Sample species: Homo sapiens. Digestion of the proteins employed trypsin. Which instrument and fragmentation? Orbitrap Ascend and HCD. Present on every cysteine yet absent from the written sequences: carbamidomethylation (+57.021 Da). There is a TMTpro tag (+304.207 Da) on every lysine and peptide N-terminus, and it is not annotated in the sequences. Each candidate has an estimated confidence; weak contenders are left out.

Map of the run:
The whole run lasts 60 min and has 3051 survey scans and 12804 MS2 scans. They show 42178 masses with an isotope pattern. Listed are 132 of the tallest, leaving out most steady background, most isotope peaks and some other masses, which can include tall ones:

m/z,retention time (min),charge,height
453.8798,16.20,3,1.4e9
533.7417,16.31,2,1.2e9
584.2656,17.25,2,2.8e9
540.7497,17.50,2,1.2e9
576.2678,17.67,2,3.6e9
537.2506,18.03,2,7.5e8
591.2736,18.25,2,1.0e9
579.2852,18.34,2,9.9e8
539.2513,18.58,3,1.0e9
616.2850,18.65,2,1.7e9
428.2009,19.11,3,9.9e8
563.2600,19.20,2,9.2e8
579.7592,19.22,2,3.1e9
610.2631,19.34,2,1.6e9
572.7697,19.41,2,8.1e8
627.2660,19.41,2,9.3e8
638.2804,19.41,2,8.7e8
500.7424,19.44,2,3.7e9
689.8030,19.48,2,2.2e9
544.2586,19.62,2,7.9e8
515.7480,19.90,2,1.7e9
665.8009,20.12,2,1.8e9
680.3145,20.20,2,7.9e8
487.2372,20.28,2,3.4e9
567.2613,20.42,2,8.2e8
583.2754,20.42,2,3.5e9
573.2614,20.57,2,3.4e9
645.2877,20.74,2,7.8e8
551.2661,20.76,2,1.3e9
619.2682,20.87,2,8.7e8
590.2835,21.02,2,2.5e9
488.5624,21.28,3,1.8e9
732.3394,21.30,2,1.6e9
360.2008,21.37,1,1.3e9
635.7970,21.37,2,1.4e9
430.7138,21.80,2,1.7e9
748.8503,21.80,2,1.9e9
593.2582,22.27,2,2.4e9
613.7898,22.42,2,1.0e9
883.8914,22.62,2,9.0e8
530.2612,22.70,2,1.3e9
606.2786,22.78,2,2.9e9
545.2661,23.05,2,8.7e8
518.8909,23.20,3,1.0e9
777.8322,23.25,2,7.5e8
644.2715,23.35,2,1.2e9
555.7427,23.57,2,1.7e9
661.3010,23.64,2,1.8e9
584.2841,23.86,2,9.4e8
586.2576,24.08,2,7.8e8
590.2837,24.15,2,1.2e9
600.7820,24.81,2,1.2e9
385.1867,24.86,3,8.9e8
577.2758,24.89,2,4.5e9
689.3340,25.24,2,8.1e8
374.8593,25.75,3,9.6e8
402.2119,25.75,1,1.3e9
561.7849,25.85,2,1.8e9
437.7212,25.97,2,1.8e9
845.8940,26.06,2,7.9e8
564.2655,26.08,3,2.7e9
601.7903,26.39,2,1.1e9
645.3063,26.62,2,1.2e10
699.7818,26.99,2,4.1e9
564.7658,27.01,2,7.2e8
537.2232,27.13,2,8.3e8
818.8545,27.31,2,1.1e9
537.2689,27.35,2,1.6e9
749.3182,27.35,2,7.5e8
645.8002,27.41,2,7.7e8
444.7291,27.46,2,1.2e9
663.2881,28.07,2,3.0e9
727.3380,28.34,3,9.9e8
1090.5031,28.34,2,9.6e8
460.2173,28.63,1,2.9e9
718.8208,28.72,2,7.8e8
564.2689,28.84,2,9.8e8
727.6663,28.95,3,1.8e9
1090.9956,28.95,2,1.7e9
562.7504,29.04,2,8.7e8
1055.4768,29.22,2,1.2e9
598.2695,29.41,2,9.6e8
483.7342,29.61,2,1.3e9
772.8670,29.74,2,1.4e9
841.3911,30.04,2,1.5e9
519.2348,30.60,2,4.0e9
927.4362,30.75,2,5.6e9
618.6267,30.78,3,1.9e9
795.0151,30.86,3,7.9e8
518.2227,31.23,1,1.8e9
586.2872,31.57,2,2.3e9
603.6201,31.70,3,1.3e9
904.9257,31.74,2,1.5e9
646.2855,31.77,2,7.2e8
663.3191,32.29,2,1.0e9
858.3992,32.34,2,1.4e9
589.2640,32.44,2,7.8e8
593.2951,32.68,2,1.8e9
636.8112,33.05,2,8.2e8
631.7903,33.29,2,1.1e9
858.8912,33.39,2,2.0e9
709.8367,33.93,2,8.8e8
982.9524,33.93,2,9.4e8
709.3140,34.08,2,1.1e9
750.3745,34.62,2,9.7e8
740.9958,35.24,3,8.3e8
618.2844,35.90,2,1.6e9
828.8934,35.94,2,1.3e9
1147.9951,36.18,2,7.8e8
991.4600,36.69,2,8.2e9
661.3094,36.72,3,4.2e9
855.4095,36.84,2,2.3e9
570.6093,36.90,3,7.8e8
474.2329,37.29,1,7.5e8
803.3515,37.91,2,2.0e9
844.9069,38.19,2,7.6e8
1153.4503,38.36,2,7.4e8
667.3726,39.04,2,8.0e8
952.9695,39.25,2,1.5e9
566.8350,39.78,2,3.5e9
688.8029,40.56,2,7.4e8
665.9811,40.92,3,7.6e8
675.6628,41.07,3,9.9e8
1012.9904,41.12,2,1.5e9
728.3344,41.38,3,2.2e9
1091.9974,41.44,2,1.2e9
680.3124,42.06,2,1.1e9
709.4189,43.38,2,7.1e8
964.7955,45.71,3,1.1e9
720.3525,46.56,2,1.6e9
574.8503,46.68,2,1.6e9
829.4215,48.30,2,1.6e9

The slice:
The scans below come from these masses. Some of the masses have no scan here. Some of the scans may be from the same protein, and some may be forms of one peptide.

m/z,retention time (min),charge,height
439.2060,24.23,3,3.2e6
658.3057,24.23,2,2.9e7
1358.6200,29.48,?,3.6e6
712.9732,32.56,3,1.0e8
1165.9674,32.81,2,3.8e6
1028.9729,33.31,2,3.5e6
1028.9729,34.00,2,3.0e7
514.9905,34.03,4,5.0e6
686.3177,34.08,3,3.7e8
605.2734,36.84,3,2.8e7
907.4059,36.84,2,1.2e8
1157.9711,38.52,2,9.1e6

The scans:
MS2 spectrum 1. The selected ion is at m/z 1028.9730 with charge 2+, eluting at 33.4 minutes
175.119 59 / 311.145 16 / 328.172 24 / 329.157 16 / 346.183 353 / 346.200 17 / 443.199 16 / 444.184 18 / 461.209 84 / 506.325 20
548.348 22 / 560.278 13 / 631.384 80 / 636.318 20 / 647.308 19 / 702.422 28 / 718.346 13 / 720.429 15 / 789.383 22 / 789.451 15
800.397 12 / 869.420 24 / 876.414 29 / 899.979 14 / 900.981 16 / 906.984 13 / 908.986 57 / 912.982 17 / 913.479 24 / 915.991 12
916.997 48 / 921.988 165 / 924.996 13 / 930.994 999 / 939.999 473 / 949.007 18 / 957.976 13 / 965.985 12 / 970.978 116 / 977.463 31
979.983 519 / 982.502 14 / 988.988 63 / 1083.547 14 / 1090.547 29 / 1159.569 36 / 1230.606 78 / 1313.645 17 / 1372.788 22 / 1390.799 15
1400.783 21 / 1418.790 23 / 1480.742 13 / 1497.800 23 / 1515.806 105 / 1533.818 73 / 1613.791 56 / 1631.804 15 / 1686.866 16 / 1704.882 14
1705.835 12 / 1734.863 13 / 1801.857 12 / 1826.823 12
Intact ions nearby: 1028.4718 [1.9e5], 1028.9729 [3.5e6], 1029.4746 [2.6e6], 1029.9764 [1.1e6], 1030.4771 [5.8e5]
Best match: SRT[+79.9663]AS[+79.9663]LTSAASVDGNR
Certainty: fair, 70%
Alternative assignments: S[+79.9663]RTAS[+79.9663]LTSAASVDGNR (speculative, 30%)
The site of the modification is ambiguous.
Fragments explained for the first candidate: 175.119 -> y1; 328.172 -> y3-H2O; 329.157 -> y3-NH3; 346.183 -> y3; 443.199 -> y4-H2O; 444.184 -> y4-NH3; 461.209 -> y4; 548.348 -> b2; 560.278 -> y5; 631.384 -> b3-H3PO4; 647.308 -> y6; 702.422 -> b4-H3PO4; 718.346 -> y7; 789.383 -> y8; 800.397 -> b4; 869.420 -> b5-H3PO4; 876.414 -> y9; 977.463 -> y10; 979.983 -> prec-H3PO4²⁺; 982.502 -> b6-H3PO4; 1083.547 -> b7-H3PO4; 1090.547 -> y11; 1159.569 -> y12-H3PO4; 1230.606 -> y13-H3PO4; 1613.791 -> b13-H3PO4

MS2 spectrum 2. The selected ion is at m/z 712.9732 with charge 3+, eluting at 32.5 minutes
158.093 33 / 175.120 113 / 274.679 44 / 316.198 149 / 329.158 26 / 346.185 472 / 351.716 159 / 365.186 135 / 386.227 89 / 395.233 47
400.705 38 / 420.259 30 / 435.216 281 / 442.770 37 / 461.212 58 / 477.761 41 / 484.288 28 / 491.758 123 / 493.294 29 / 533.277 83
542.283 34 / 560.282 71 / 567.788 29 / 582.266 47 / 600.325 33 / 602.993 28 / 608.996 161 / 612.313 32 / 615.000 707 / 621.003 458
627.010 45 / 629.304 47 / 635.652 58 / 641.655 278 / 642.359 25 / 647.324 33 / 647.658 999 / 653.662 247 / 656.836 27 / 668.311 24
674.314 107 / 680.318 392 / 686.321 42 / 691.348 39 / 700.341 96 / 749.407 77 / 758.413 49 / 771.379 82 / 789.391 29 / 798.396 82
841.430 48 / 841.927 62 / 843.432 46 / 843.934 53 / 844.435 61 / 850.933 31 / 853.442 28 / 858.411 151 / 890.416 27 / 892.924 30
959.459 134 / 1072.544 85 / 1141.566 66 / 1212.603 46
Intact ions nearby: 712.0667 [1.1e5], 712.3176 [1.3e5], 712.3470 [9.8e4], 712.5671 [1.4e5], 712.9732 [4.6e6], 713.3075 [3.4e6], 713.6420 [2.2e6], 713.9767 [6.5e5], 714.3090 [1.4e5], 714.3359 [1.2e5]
Best match: SRT[+79.9663]AS[+79.9663]LTSAAS[+79.9663]VDGNR
Certainty: fair, 75%
Alternative assignments: S[+79.9663]RTAS[+79.9663]LTSAAS[+79.9663]VDGNR (speculative, 20%)
The site of the modification is ambiguous.
Fragments explained for the first candidate: 158.093 -> y1-NH3; 175.120 -> y1; 274.679 -> b2²⁺; 316.198 -> b3-H3PO4²⁺; 329.158 -> y3-NH3; 346.185 -> y3; 351.716 -> b4-H3PO4²⁺; 365.186 -> b3²⁺; 400.705 -> b4²⁺; 435.216 -> b5-H3PO4²⁺; 461.212 -> y4; 491.758 -> b6-H3PO4²⁺; 542.283 -> b7-H3PO4²⁺; 560.282 -> y5; 582.266 -> b7-H2O²⁺; 629.304 -> y6-H3PO4; 656.836 -> b10-H3PO4²⁺; 680.318 -> prec-H3PO4³⁺; 700.341 -> y7-H3PO4; 771.379 -> y8-H3PO4; 858.411 -> y9-H3PO4; 959.459 -> y10-H3PO4; 1072.544 -> y11-H3PO4

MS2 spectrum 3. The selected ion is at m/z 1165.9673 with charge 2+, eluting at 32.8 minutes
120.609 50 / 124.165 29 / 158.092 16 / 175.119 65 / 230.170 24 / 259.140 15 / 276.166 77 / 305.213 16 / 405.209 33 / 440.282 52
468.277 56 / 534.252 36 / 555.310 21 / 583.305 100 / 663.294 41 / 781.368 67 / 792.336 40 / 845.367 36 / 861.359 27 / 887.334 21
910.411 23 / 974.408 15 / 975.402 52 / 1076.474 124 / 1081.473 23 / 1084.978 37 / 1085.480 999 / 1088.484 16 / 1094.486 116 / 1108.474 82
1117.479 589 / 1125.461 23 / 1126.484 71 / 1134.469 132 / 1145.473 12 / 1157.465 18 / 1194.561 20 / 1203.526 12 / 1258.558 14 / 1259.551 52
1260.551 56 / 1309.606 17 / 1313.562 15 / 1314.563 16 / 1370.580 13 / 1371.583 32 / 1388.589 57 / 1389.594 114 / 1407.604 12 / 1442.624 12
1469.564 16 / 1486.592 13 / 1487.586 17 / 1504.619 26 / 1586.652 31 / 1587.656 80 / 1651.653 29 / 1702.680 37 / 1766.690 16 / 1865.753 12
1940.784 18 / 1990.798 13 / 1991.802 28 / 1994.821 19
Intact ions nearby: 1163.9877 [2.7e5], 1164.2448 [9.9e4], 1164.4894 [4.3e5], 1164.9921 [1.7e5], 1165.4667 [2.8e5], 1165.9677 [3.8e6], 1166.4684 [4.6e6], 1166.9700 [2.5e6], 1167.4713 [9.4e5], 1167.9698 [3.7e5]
Best match: YDM[+15.9949]DEGNINS[+79.9663]EEEETR
Certainty: firm, 99%
Peaks accounted for: 158.092 -> y1-NH3; 175.119 -> y1; 259.140 -> y2-NH3; 276.166 -> y2; 305.213 -> cleaved tag; 405.209 -> y3; 440.282 -> a1; 468.277 -> b1; 534.252 -> y4; 555.310 -> a2; 583.305 -> b2; 663.294 -> y5; 781.368 -> b4-CH4SO; 792.336 -> y6; 845.367 -> b4; 861.359 -> y7-H3PO4; 910.411 -> b5-CH4SO; 974.408 -> b5; 975.402 -> y8-H3PO4; 1081.473 -> b7-CH4SO; 1088.484 -> y9-H3PO4; 1117.479 -> a7; 1145.473 -> b7; 1194.561 -> b8-CH4SO; 1258.558 -> b8; 1259.551 -> y11-H3PO4; 1260.551 -> y11-H3PO4 iso1; 1388.589 -> y12-H3PO4

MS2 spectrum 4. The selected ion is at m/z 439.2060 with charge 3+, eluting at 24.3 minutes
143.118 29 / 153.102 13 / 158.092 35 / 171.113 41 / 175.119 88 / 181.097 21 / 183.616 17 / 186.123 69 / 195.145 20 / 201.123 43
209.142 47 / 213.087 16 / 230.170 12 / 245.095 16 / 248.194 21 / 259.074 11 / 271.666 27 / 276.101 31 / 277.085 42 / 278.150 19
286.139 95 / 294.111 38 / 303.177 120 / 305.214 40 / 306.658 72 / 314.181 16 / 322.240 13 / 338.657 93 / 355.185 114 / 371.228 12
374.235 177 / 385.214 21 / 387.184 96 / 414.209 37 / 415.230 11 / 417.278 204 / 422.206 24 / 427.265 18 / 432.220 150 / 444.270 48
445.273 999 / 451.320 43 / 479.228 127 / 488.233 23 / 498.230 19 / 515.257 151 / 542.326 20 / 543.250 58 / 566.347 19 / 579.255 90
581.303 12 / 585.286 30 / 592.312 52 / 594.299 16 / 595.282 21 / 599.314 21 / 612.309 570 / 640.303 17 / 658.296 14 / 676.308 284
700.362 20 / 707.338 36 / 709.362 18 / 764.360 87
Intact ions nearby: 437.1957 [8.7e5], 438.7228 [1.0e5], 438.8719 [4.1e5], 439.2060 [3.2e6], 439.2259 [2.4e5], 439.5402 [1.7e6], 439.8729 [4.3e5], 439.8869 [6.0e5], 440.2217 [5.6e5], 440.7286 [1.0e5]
Best match: S[+79.9663]APPM[+15.9949]EGAR
Certainty: firm, 99%
Peaks accounted for: 158.092 -> y1-NH3; 175.119 -> y1; 245.095 -> int(PM[+15.9949]); 259.074 -> int(M[+15.9949]E-H2O); 277.085 -> int(M[+15.9949]E); 303.177 -> y3; 305.214 -> cleaved tag; 306.658 -> y6-CH4SO²⁺; 338.657 -> y6²⁺; 355.185 -> y7-CH4SO²⁺; 387.184 -> y7²⁺; 414.209 -> y4-H2O; 432.220 -> y4; 445.273 -> b2-H3PO4; 515.257 -> a2; 542.326 -> b3-H3PO4; 543.250 -> b2; 579.255 -> y5; 612.309 -> a3; 640.303 -> b3; 658.296 -> y6-H2O; 676.308 -> y6; 709.362 -> y7-CH4SO

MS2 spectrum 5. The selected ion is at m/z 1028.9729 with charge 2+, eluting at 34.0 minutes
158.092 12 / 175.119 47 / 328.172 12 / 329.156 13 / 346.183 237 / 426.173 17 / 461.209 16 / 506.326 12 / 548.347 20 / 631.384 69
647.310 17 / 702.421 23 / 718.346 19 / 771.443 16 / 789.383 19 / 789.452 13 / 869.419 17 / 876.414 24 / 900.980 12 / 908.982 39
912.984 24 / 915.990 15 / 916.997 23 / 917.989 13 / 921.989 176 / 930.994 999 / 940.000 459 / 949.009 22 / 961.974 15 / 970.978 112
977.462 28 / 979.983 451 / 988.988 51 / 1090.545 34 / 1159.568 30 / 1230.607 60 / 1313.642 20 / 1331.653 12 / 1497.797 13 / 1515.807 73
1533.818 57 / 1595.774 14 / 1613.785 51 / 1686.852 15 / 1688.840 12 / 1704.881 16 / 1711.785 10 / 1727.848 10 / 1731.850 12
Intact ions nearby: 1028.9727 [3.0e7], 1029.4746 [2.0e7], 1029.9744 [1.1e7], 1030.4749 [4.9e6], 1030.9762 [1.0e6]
Best match: S[+79.9663]RTAS[+79.9663]LTSAASVDGNR
Certainty: fair, 70%
Alternative assignments: SRT[+79.9663]AS[+79.9663]LTSAASVDGNR (speculative, 25%)
The site of the modification is ambiguous.
Fragments explained for the first candidate: 158.092 -> y1-NH3; 175.119 -> y1; 328.172 -> y3-H2O; 329.156 -> y3-NH3; 346.183 -> y3; 461.209 -> y4; 631.384 -> b3-H3PO4; 647.310 -> y6; 702.421 -> b4-H3PO4; 718.346 -> y7; 789.383 -> y8; 869.419 -> b5-H3PO4; 876.414 -> y9; 977.462 -> y10; 979.983 -> prec-H3PO4²⁺; 1090.545 -> y11; 1159.568 -> y12-H3PO4; 1230.607 -> y13-H3PO4; 1331.653 -> y14-H3PO4; 1613.785 -> b13-H3PO4

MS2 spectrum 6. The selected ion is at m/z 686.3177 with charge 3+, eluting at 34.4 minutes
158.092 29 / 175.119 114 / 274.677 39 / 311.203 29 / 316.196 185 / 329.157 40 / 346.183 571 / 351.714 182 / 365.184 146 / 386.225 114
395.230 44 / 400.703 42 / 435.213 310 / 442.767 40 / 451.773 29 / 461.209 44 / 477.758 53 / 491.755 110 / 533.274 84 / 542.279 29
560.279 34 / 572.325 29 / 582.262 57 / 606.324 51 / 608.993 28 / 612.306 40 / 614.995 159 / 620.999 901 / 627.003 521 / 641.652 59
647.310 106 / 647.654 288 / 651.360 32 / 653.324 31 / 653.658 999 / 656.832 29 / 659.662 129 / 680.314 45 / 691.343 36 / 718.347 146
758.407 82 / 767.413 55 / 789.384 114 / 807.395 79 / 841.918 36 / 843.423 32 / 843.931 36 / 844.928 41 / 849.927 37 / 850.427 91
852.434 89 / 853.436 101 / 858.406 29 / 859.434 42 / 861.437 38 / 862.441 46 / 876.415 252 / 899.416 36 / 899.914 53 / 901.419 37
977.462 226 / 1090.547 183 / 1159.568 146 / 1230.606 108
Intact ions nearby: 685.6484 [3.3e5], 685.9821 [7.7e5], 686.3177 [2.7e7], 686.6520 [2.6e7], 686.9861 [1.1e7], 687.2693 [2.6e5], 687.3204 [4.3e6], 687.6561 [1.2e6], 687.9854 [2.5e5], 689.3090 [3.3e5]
Best match: SRT[+79.9663]AS[+79.9663]LTSAASVDGNR
Certainty: tentative, 50%
Alternative assignments: S[+79.9663]RTAS[+79.9663]LTSAASVDGNR (tentative, 45%)
The site of the modification is ambiguous.
Fragments explained for the first candidate: 158.092 -> y1-NH3; 175.119 -> y1; 274.677 -> b2²⁺; 316.196 -> b3-H3PO4²⁺; 329.157 -> y3-NH3; 346.183 -> y3; 351.714 -> b4-H3PO4²⁺; 365.184 -> b3²⁺; 400.703 -> b4²⁺; 435.213 -> b5-H3PO4²⁺; 461.209 -> y4; 491.755 -> b6-H3PO4²⁺; 542.279 -> b7-H3PO4²⁺; 560.279 -> y5; 582.262 -> b7-H2O²⁺; 647.310 -> y6; 653.658 -> prec-H3PO4³⁺; 656.832 -> b10-H3PO4²⁺; 680.314 -> prec-H2O³⁺; 718.347 -> y7; 789.384 -> y8; 807.395 -> b13-H3PO4²⁺; 858.406 -> y9-H2O; 876.415 -> y9; 977.462 -> y10; 1090.547 -> y11; 1159.568 -> y12-H3PO4; 1230.606 -> y13-H3PO4

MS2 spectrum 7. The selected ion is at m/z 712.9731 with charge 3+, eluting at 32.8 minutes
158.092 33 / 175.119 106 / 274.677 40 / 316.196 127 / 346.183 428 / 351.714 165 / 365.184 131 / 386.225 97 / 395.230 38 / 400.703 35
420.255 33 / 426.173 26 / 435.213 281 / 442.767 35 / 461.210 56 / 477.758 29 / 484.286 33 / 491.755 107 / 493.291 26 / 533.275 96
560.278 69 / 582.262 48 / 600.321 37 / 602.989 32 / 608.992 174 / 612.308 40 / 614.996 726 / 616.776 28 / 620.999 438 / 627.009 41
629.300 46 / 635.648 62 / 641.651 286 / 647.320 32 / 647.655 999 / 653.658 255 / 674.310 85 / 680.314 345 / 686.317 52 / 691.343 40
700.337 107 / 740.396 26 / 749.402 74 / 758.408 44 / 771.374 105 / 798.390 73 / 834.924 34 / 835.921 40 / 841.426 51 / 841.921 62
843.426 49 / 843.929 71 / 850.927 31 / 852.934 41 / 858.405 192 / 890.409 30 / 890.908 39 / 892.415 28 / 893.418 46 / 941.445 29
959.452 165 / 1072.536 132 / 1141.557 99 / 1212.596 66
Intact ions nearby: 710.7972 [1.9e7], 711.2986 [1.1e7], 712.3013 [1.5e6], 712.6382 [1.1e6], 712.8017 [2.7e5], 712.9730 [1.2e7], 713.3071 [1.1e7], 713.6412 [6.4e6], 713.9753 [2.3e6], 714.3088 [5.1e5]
Best match: SRT[+79.9663]AS[+79.9663]LTSAAS[+79.9663]VDGNR
Certainty: fair, 80%
Alternative assignments: S[+79.9663]RTAS[+79.9663]LTSAAS[+79.9663]VDGNR (speculative, 15%)
The site of the modification is ambiguous.
Fragments explained for the first candidate: 158.092 -> y1-NH3; 175.119 -> y1; 274.677 -> b2²⁺; 316.196 -> b3-H3PO4²⁺; 346.183 -> y3; 351.714 -> b4-H3PO4²⁺; 365.184 -> b3²⁺; 400.703 -> b4²⁺; 426.173 -> y8-H2O²⁺; 435.213 -> b5-H3PO4²⁺; 461.210 -> y4; 491.755 -> b6-H3PO4²⁺; 560.278 -> y5; 582.262 -> b7-H2O²⁺; 629.300 -> y6-H3PO4; 680.314 -> prec-H3PO4³⁺; 700.337 -> y7-H3PO4; 771.374 -> y8-H3PO4; 858.405 -> y9-H3PO4; 959.452 -> y10-H3PO4; 1072.536 -> y11-H3PO4

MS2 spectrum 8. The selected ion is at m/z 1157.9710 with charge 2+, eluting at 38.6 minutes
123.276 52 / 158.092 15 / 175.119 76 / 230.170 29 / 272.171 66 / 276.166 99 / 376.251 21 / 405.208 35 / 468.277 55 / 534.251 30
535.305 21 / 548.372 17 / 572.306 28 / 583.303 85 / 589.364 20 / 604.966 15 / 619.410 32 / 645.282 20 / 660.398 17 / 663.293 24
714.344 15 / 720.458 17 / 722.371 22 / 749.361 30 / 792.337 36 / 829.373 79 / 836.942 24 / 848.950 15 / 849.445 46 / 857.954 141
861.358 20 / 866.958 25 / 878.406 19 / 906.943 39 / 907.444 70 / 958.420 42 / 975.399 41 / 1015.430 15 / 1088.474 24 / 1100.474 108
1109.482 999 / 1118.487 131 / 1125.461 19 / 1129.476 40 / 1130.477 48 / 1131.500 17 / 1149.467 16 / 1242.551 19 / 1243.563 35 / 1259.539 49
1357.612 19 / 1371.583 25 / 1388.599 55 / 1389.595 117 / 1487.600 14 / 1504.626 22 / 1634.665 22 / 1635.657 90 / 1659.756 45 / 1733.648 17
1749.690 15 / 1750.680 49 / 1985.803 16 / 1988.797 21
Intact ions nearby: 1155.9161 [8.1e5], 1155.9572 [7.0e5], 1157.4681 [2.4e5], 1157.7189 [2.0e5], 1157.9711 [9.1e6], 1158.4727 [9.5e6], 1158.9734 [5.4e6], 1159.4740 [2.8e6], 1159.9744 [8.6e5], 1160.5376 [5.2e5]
Compared with scan 3, the neutral mass is about 15.99 Da lighter. Shared peaks include that scan's b1, b2, y1, y2, y3, y4, y5 and y6. Moved by the same mass: that scan's b4 to 829.373, b5 to 958.420, b7 to 1129.476, b8 to 1242.551.
Best match: YDMDEGNINS[+79.9663]EEEETR
Certainty: firm, 99%
Peaks accounted for: 158.092 -> y1-NH3; 175.119 -> y1; 276.166 -> y2; 405.208 -> y3; 468.277 -> b1; 534.251 -> y4; 583.303 -> b2; 645.282 -> y5-H2O; 663.293 -> y5; 714.344 -> b3; 792.337 -> y6; 829.373 -> b4; 861.358 -> y7-H3PO4; 958.420 -> b5; 975.399 -> y8-H3PO4; 1015.430 -> b6; 1088.474 -> y9-H3PO4; 1129.476 -> b7; 1130.477 -> b7 iso1; 1242.551 -> b8; 1259.539 -> y11-H3PO4; 1388.599 -> y12-H3PO4; 1749.690 -> y15-H3PO4

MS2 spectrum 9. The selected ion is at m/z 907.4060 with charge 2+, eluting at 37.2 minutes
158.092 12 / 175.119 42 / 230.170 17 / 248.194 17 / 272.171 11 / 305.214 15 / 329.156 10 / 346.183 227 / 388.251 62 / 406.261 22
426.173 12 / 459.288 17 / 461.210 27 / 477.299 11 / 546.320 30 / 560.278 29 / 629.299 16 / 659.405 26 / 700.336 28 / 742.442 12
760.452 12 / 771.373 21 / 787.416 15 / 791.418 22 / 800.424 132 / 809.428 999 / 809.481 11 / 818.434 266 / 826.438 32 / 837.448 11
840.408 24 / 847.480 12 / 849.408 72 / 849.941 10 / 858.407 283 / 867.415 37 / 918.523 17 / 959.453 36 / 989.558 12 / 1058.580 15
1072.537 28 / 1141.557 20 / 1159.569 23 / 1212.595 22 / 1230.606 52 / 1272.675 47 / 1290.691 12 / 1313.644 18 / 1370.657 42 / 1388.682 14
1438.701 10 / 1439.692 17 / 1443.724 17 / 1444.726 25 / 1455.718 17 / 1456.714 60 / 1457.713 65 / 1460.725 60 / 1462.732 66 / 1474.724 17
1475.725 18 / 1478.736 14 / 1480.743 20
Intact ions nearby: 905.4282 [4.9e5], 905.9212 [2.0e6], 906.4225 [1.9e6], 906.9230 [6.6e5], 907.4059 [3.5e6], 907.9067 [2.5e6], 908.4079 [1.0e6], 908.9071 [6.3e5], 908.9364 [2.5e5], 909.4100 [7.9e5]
Best match: T[+79.9663]ASLTSAAS[+79.9663]VDGNR
Certainty: fair, 65%
Alternative assignments: TAS[+79.9663]LTSAAS[+79.9663]VDGNR (speculative, 35%)
The site of the modification is ambiguous.
Fragments explained for the first candidate: 158.092 -> y1-NH3; 175.119 -> y1; 305.214 -> cleaved tag; 329.156 -> y3-NH3; 346.183 -> y3; 426.173 -> y8-H2O²⁺; 459.288 -> b2-H3PO4; 461.210 -> y4; 546.320 -> b3-H3PO4; 560.278 -> y5; 629.299 -> y6-H3PO4; 659.405 -> b4-H3PO4; 700.336 -> y7-H3PO4; 760.452 -> b5-H3PO4; 771.373 -> y8-H3PO4; 840.408 -> b5-H2O; 847.480 -> b6-H3PO4; 858.407 -> prec-H3PO4²⁺; 918.523 -> b7-H3PO4; 959.453 -> y10-H3PO4; 989.558 -> b8-H3PO4; 1072.537 -> y11-H3PO4; 1159.569 -> y12-H3PO4; 1230.606 -> y13-H3PO4; 1370.657 -> b11-H3PO4

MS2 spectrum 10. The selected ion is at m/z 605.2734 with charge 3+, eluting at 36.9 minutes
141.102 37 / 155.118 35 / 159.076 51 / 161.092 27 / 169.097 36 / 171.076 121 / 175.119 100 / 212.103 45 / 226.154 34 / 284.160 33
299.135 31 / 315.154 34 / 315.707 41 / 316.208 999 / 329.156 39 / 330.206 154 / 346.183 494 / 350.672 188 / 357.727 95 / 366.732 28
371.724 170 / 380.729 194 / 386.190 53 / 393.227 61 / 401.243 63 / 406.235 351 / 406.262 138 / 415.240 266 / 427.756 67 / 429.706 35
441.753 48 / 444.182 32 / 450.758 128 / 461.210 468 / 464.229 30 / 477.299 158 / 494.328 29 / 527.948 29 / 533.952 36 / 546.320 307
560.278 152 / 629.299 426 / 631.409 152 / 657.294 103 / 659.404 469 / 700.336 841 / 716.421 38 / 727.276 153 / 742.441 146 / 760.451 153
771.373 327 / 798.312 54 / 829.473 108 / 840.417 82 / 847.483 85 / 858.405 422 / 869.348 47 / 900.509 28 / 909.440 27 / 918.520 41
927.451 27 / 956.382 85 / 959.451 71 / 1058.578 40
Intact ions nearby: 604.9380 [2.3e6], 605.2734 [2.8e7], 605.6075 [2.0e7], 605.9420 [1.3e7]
Best match: TAS[+79.9663]LTSAAS[+79.9663]VDGNR
Certainty: firm, 99%
Peaks accounted for: 159.076 -> int(SA); 175.119 -> y1; 315.154 -> y6-H3PO4²⁺; 329.156 -> y3-NH3; 346.183 -> y3; 350.672 -> y7-H3PO4²⁺; 386.190 -> y8-H3PO4²⁺; 406.262 -> b1; 429.706 -> y9-H3PO4²⁺; 444.182 -> y4-NH3; 461.210 -> y4; 477.299 -> b2; 546.320 -> b3-H3PO4; 560.278 -> y5; 629.299 -> y6-H3PO4; 659.404 -> b4-H3PO4; 700.336 -> y7-H3PO4; 727.276 -> y6; 760.451 -> b5-H3PO4; 771.373 -> y8-H3PO4; 798.312 -> y7; 840.417 -> b5-H2O; 847.483 -> b6-H3PO4; 858.405 -> y9-H3PO4; 869.348 -> y8; 918.520 -> b7-H3PO4; 927.451 -> b6-H2O; 956.382 -> y9; 959.451 -> y10-H3PO4

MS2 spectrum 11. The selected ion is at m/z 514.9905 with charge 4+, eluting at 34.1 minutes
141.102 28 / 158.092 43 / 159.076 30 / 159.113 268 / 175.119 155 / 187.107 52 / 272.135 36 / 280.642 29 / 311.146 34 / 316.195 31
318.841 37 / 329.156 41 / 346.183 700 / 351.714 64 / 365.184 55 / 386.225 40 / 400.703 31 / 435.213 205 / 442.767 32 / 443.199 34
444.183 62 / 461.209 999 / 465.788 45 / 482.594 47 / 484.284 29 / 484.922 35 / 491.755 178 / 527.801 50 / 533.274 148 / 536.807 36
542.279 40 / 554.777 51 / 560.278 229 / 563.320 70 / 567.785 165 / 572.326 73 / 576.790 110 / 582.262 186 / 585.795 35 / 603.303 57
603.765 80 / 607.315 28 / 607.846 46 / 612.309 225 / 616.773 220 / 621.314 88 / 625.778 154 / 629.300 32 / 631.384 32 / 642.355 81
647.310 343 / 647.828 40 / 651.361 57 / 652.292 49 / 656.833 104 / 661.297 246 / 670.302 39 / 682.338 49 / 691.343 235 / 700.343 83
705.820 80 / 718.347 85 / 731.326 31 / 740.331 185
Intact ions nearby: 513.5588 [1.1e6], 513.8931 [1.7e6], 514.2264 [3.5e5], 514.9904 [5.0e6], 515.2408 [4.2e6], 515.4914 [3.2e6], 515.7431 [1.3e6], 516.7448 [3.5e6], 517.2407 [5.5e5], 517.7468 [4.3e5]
Against scan 10, the neutral mass is about 243.13 Da heavier. Shared peaks include that scan's y1, y3, y4 and y5.
Best match: S[+79.9663]RTAS[+79.9663]LTSAASVDGNR
Certainty: fair, 75%
Alternative assignments: SRT[+79.9663]AS[+79.9663]LTSAASVDGNR (speculative, 25%)
The site of the modification is ambiguous.
Fragments explained for the first candidate: 158.092 -> y1-NH3; 159.076 -> int(SA); 159.113 -> int(SV-CO); 175.119 -> y1; 187.107 -> int(SV); 272.135 -> y2-NH3; 280.642 -> y5²⁺; 316.195 -> b3-H3PO4²⁺; 329.156 -> y3-NH3; 346.183 -> y3; 351.714 -> b4-H3PO4²⁺; 365.184 -> b3²⁺; 400.703 -> b4²⁺; 435.213 -> b5-H3PO4²⁺; 443.199 -> y4-H2O; 444.183 -> y4-NH3; 461.209 -> y4; 491.755 -> b6-H3PO4²⁺; 542.279 -> b7-H3PO4²⁺; 560.278 -> y5; 582.262 -> b7-H2O²⁺; 585.795 -> b8-H3PO4²⁺; 621.314 -> b9-H3PO4²⁺; 625.778 -> b8-H2O²⁺; 629.300 -> y6-H2O; 631.384 -> b3-H3PO4; 647.310 -> y6; 656.833 -> b10-H3PO4²⁺; 661.297 -> b9-H2O²⁺; 670.302 -> b9²⁺; 700.343 -> y7-H2O; 705.820 -> b10²⁺; 718.347 -> y7; 740.331 -> b11-H2O²⁺

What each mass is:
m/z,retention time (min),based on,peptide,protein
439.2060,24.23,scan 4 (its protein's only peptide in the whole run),S[+79.9663]APPM[+15.9949]EGAR,PTOV1 (rests on one peptide)
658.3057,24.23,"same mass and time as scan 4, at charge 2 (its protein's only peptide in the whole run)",S[+79.9663]APPM[+15.9949]EGAR,PTOV1 (rests on one peptide)
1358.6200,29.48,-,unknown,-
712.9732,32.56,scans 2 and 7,SRT[+79.9663]AS[+79.9663]LTSAAS[+79.9663]VDGNR (site uncertain),NDRG2
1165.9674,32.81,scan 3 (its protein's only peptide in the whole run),YDM[+15.9949]DEGNINS[+79.9663]EEEETR,RSPH1 (rests on one peptide)
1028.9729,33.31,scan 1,SRT[+79.9663]AS[+79.9663]LTSAASVDGNR (site uncertain),NDRG2
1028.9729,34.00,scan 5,S[+79.9663]RTAS[+79.9663]LTSAASVDGNR (site uncertain),NDRG2
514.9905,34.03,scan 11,S[+79.9663]RTAS[+79.9663]LTSAASVDGNR (site uncertain),NDRG2
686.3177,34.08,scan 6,SRT[+79.9663]AS[+79.9663]LTSAASVDGNR (site uncertain),NDRG2
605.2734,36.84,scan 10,TAS[+79.9663]LTSAAS[+79.9663]VDGNR,NDRG2
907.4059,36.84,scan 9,T[+79.9663]ASLTSAAS[+79.9663]VDGNR (site uncertain),NDRG2
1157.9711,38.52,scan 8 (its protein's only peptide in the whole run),YDMDEGNINS[+79.9663]EEEETR,RSPH1 (rests on one peptide)

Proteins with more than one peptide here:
- Scans 1, 2, 5, 6, 7, 9, 10 and 11: 2 peptides of Protein NDRG2 (NDRG2, Q9UN36). These scans cover residues 328-343 of its 371 residues.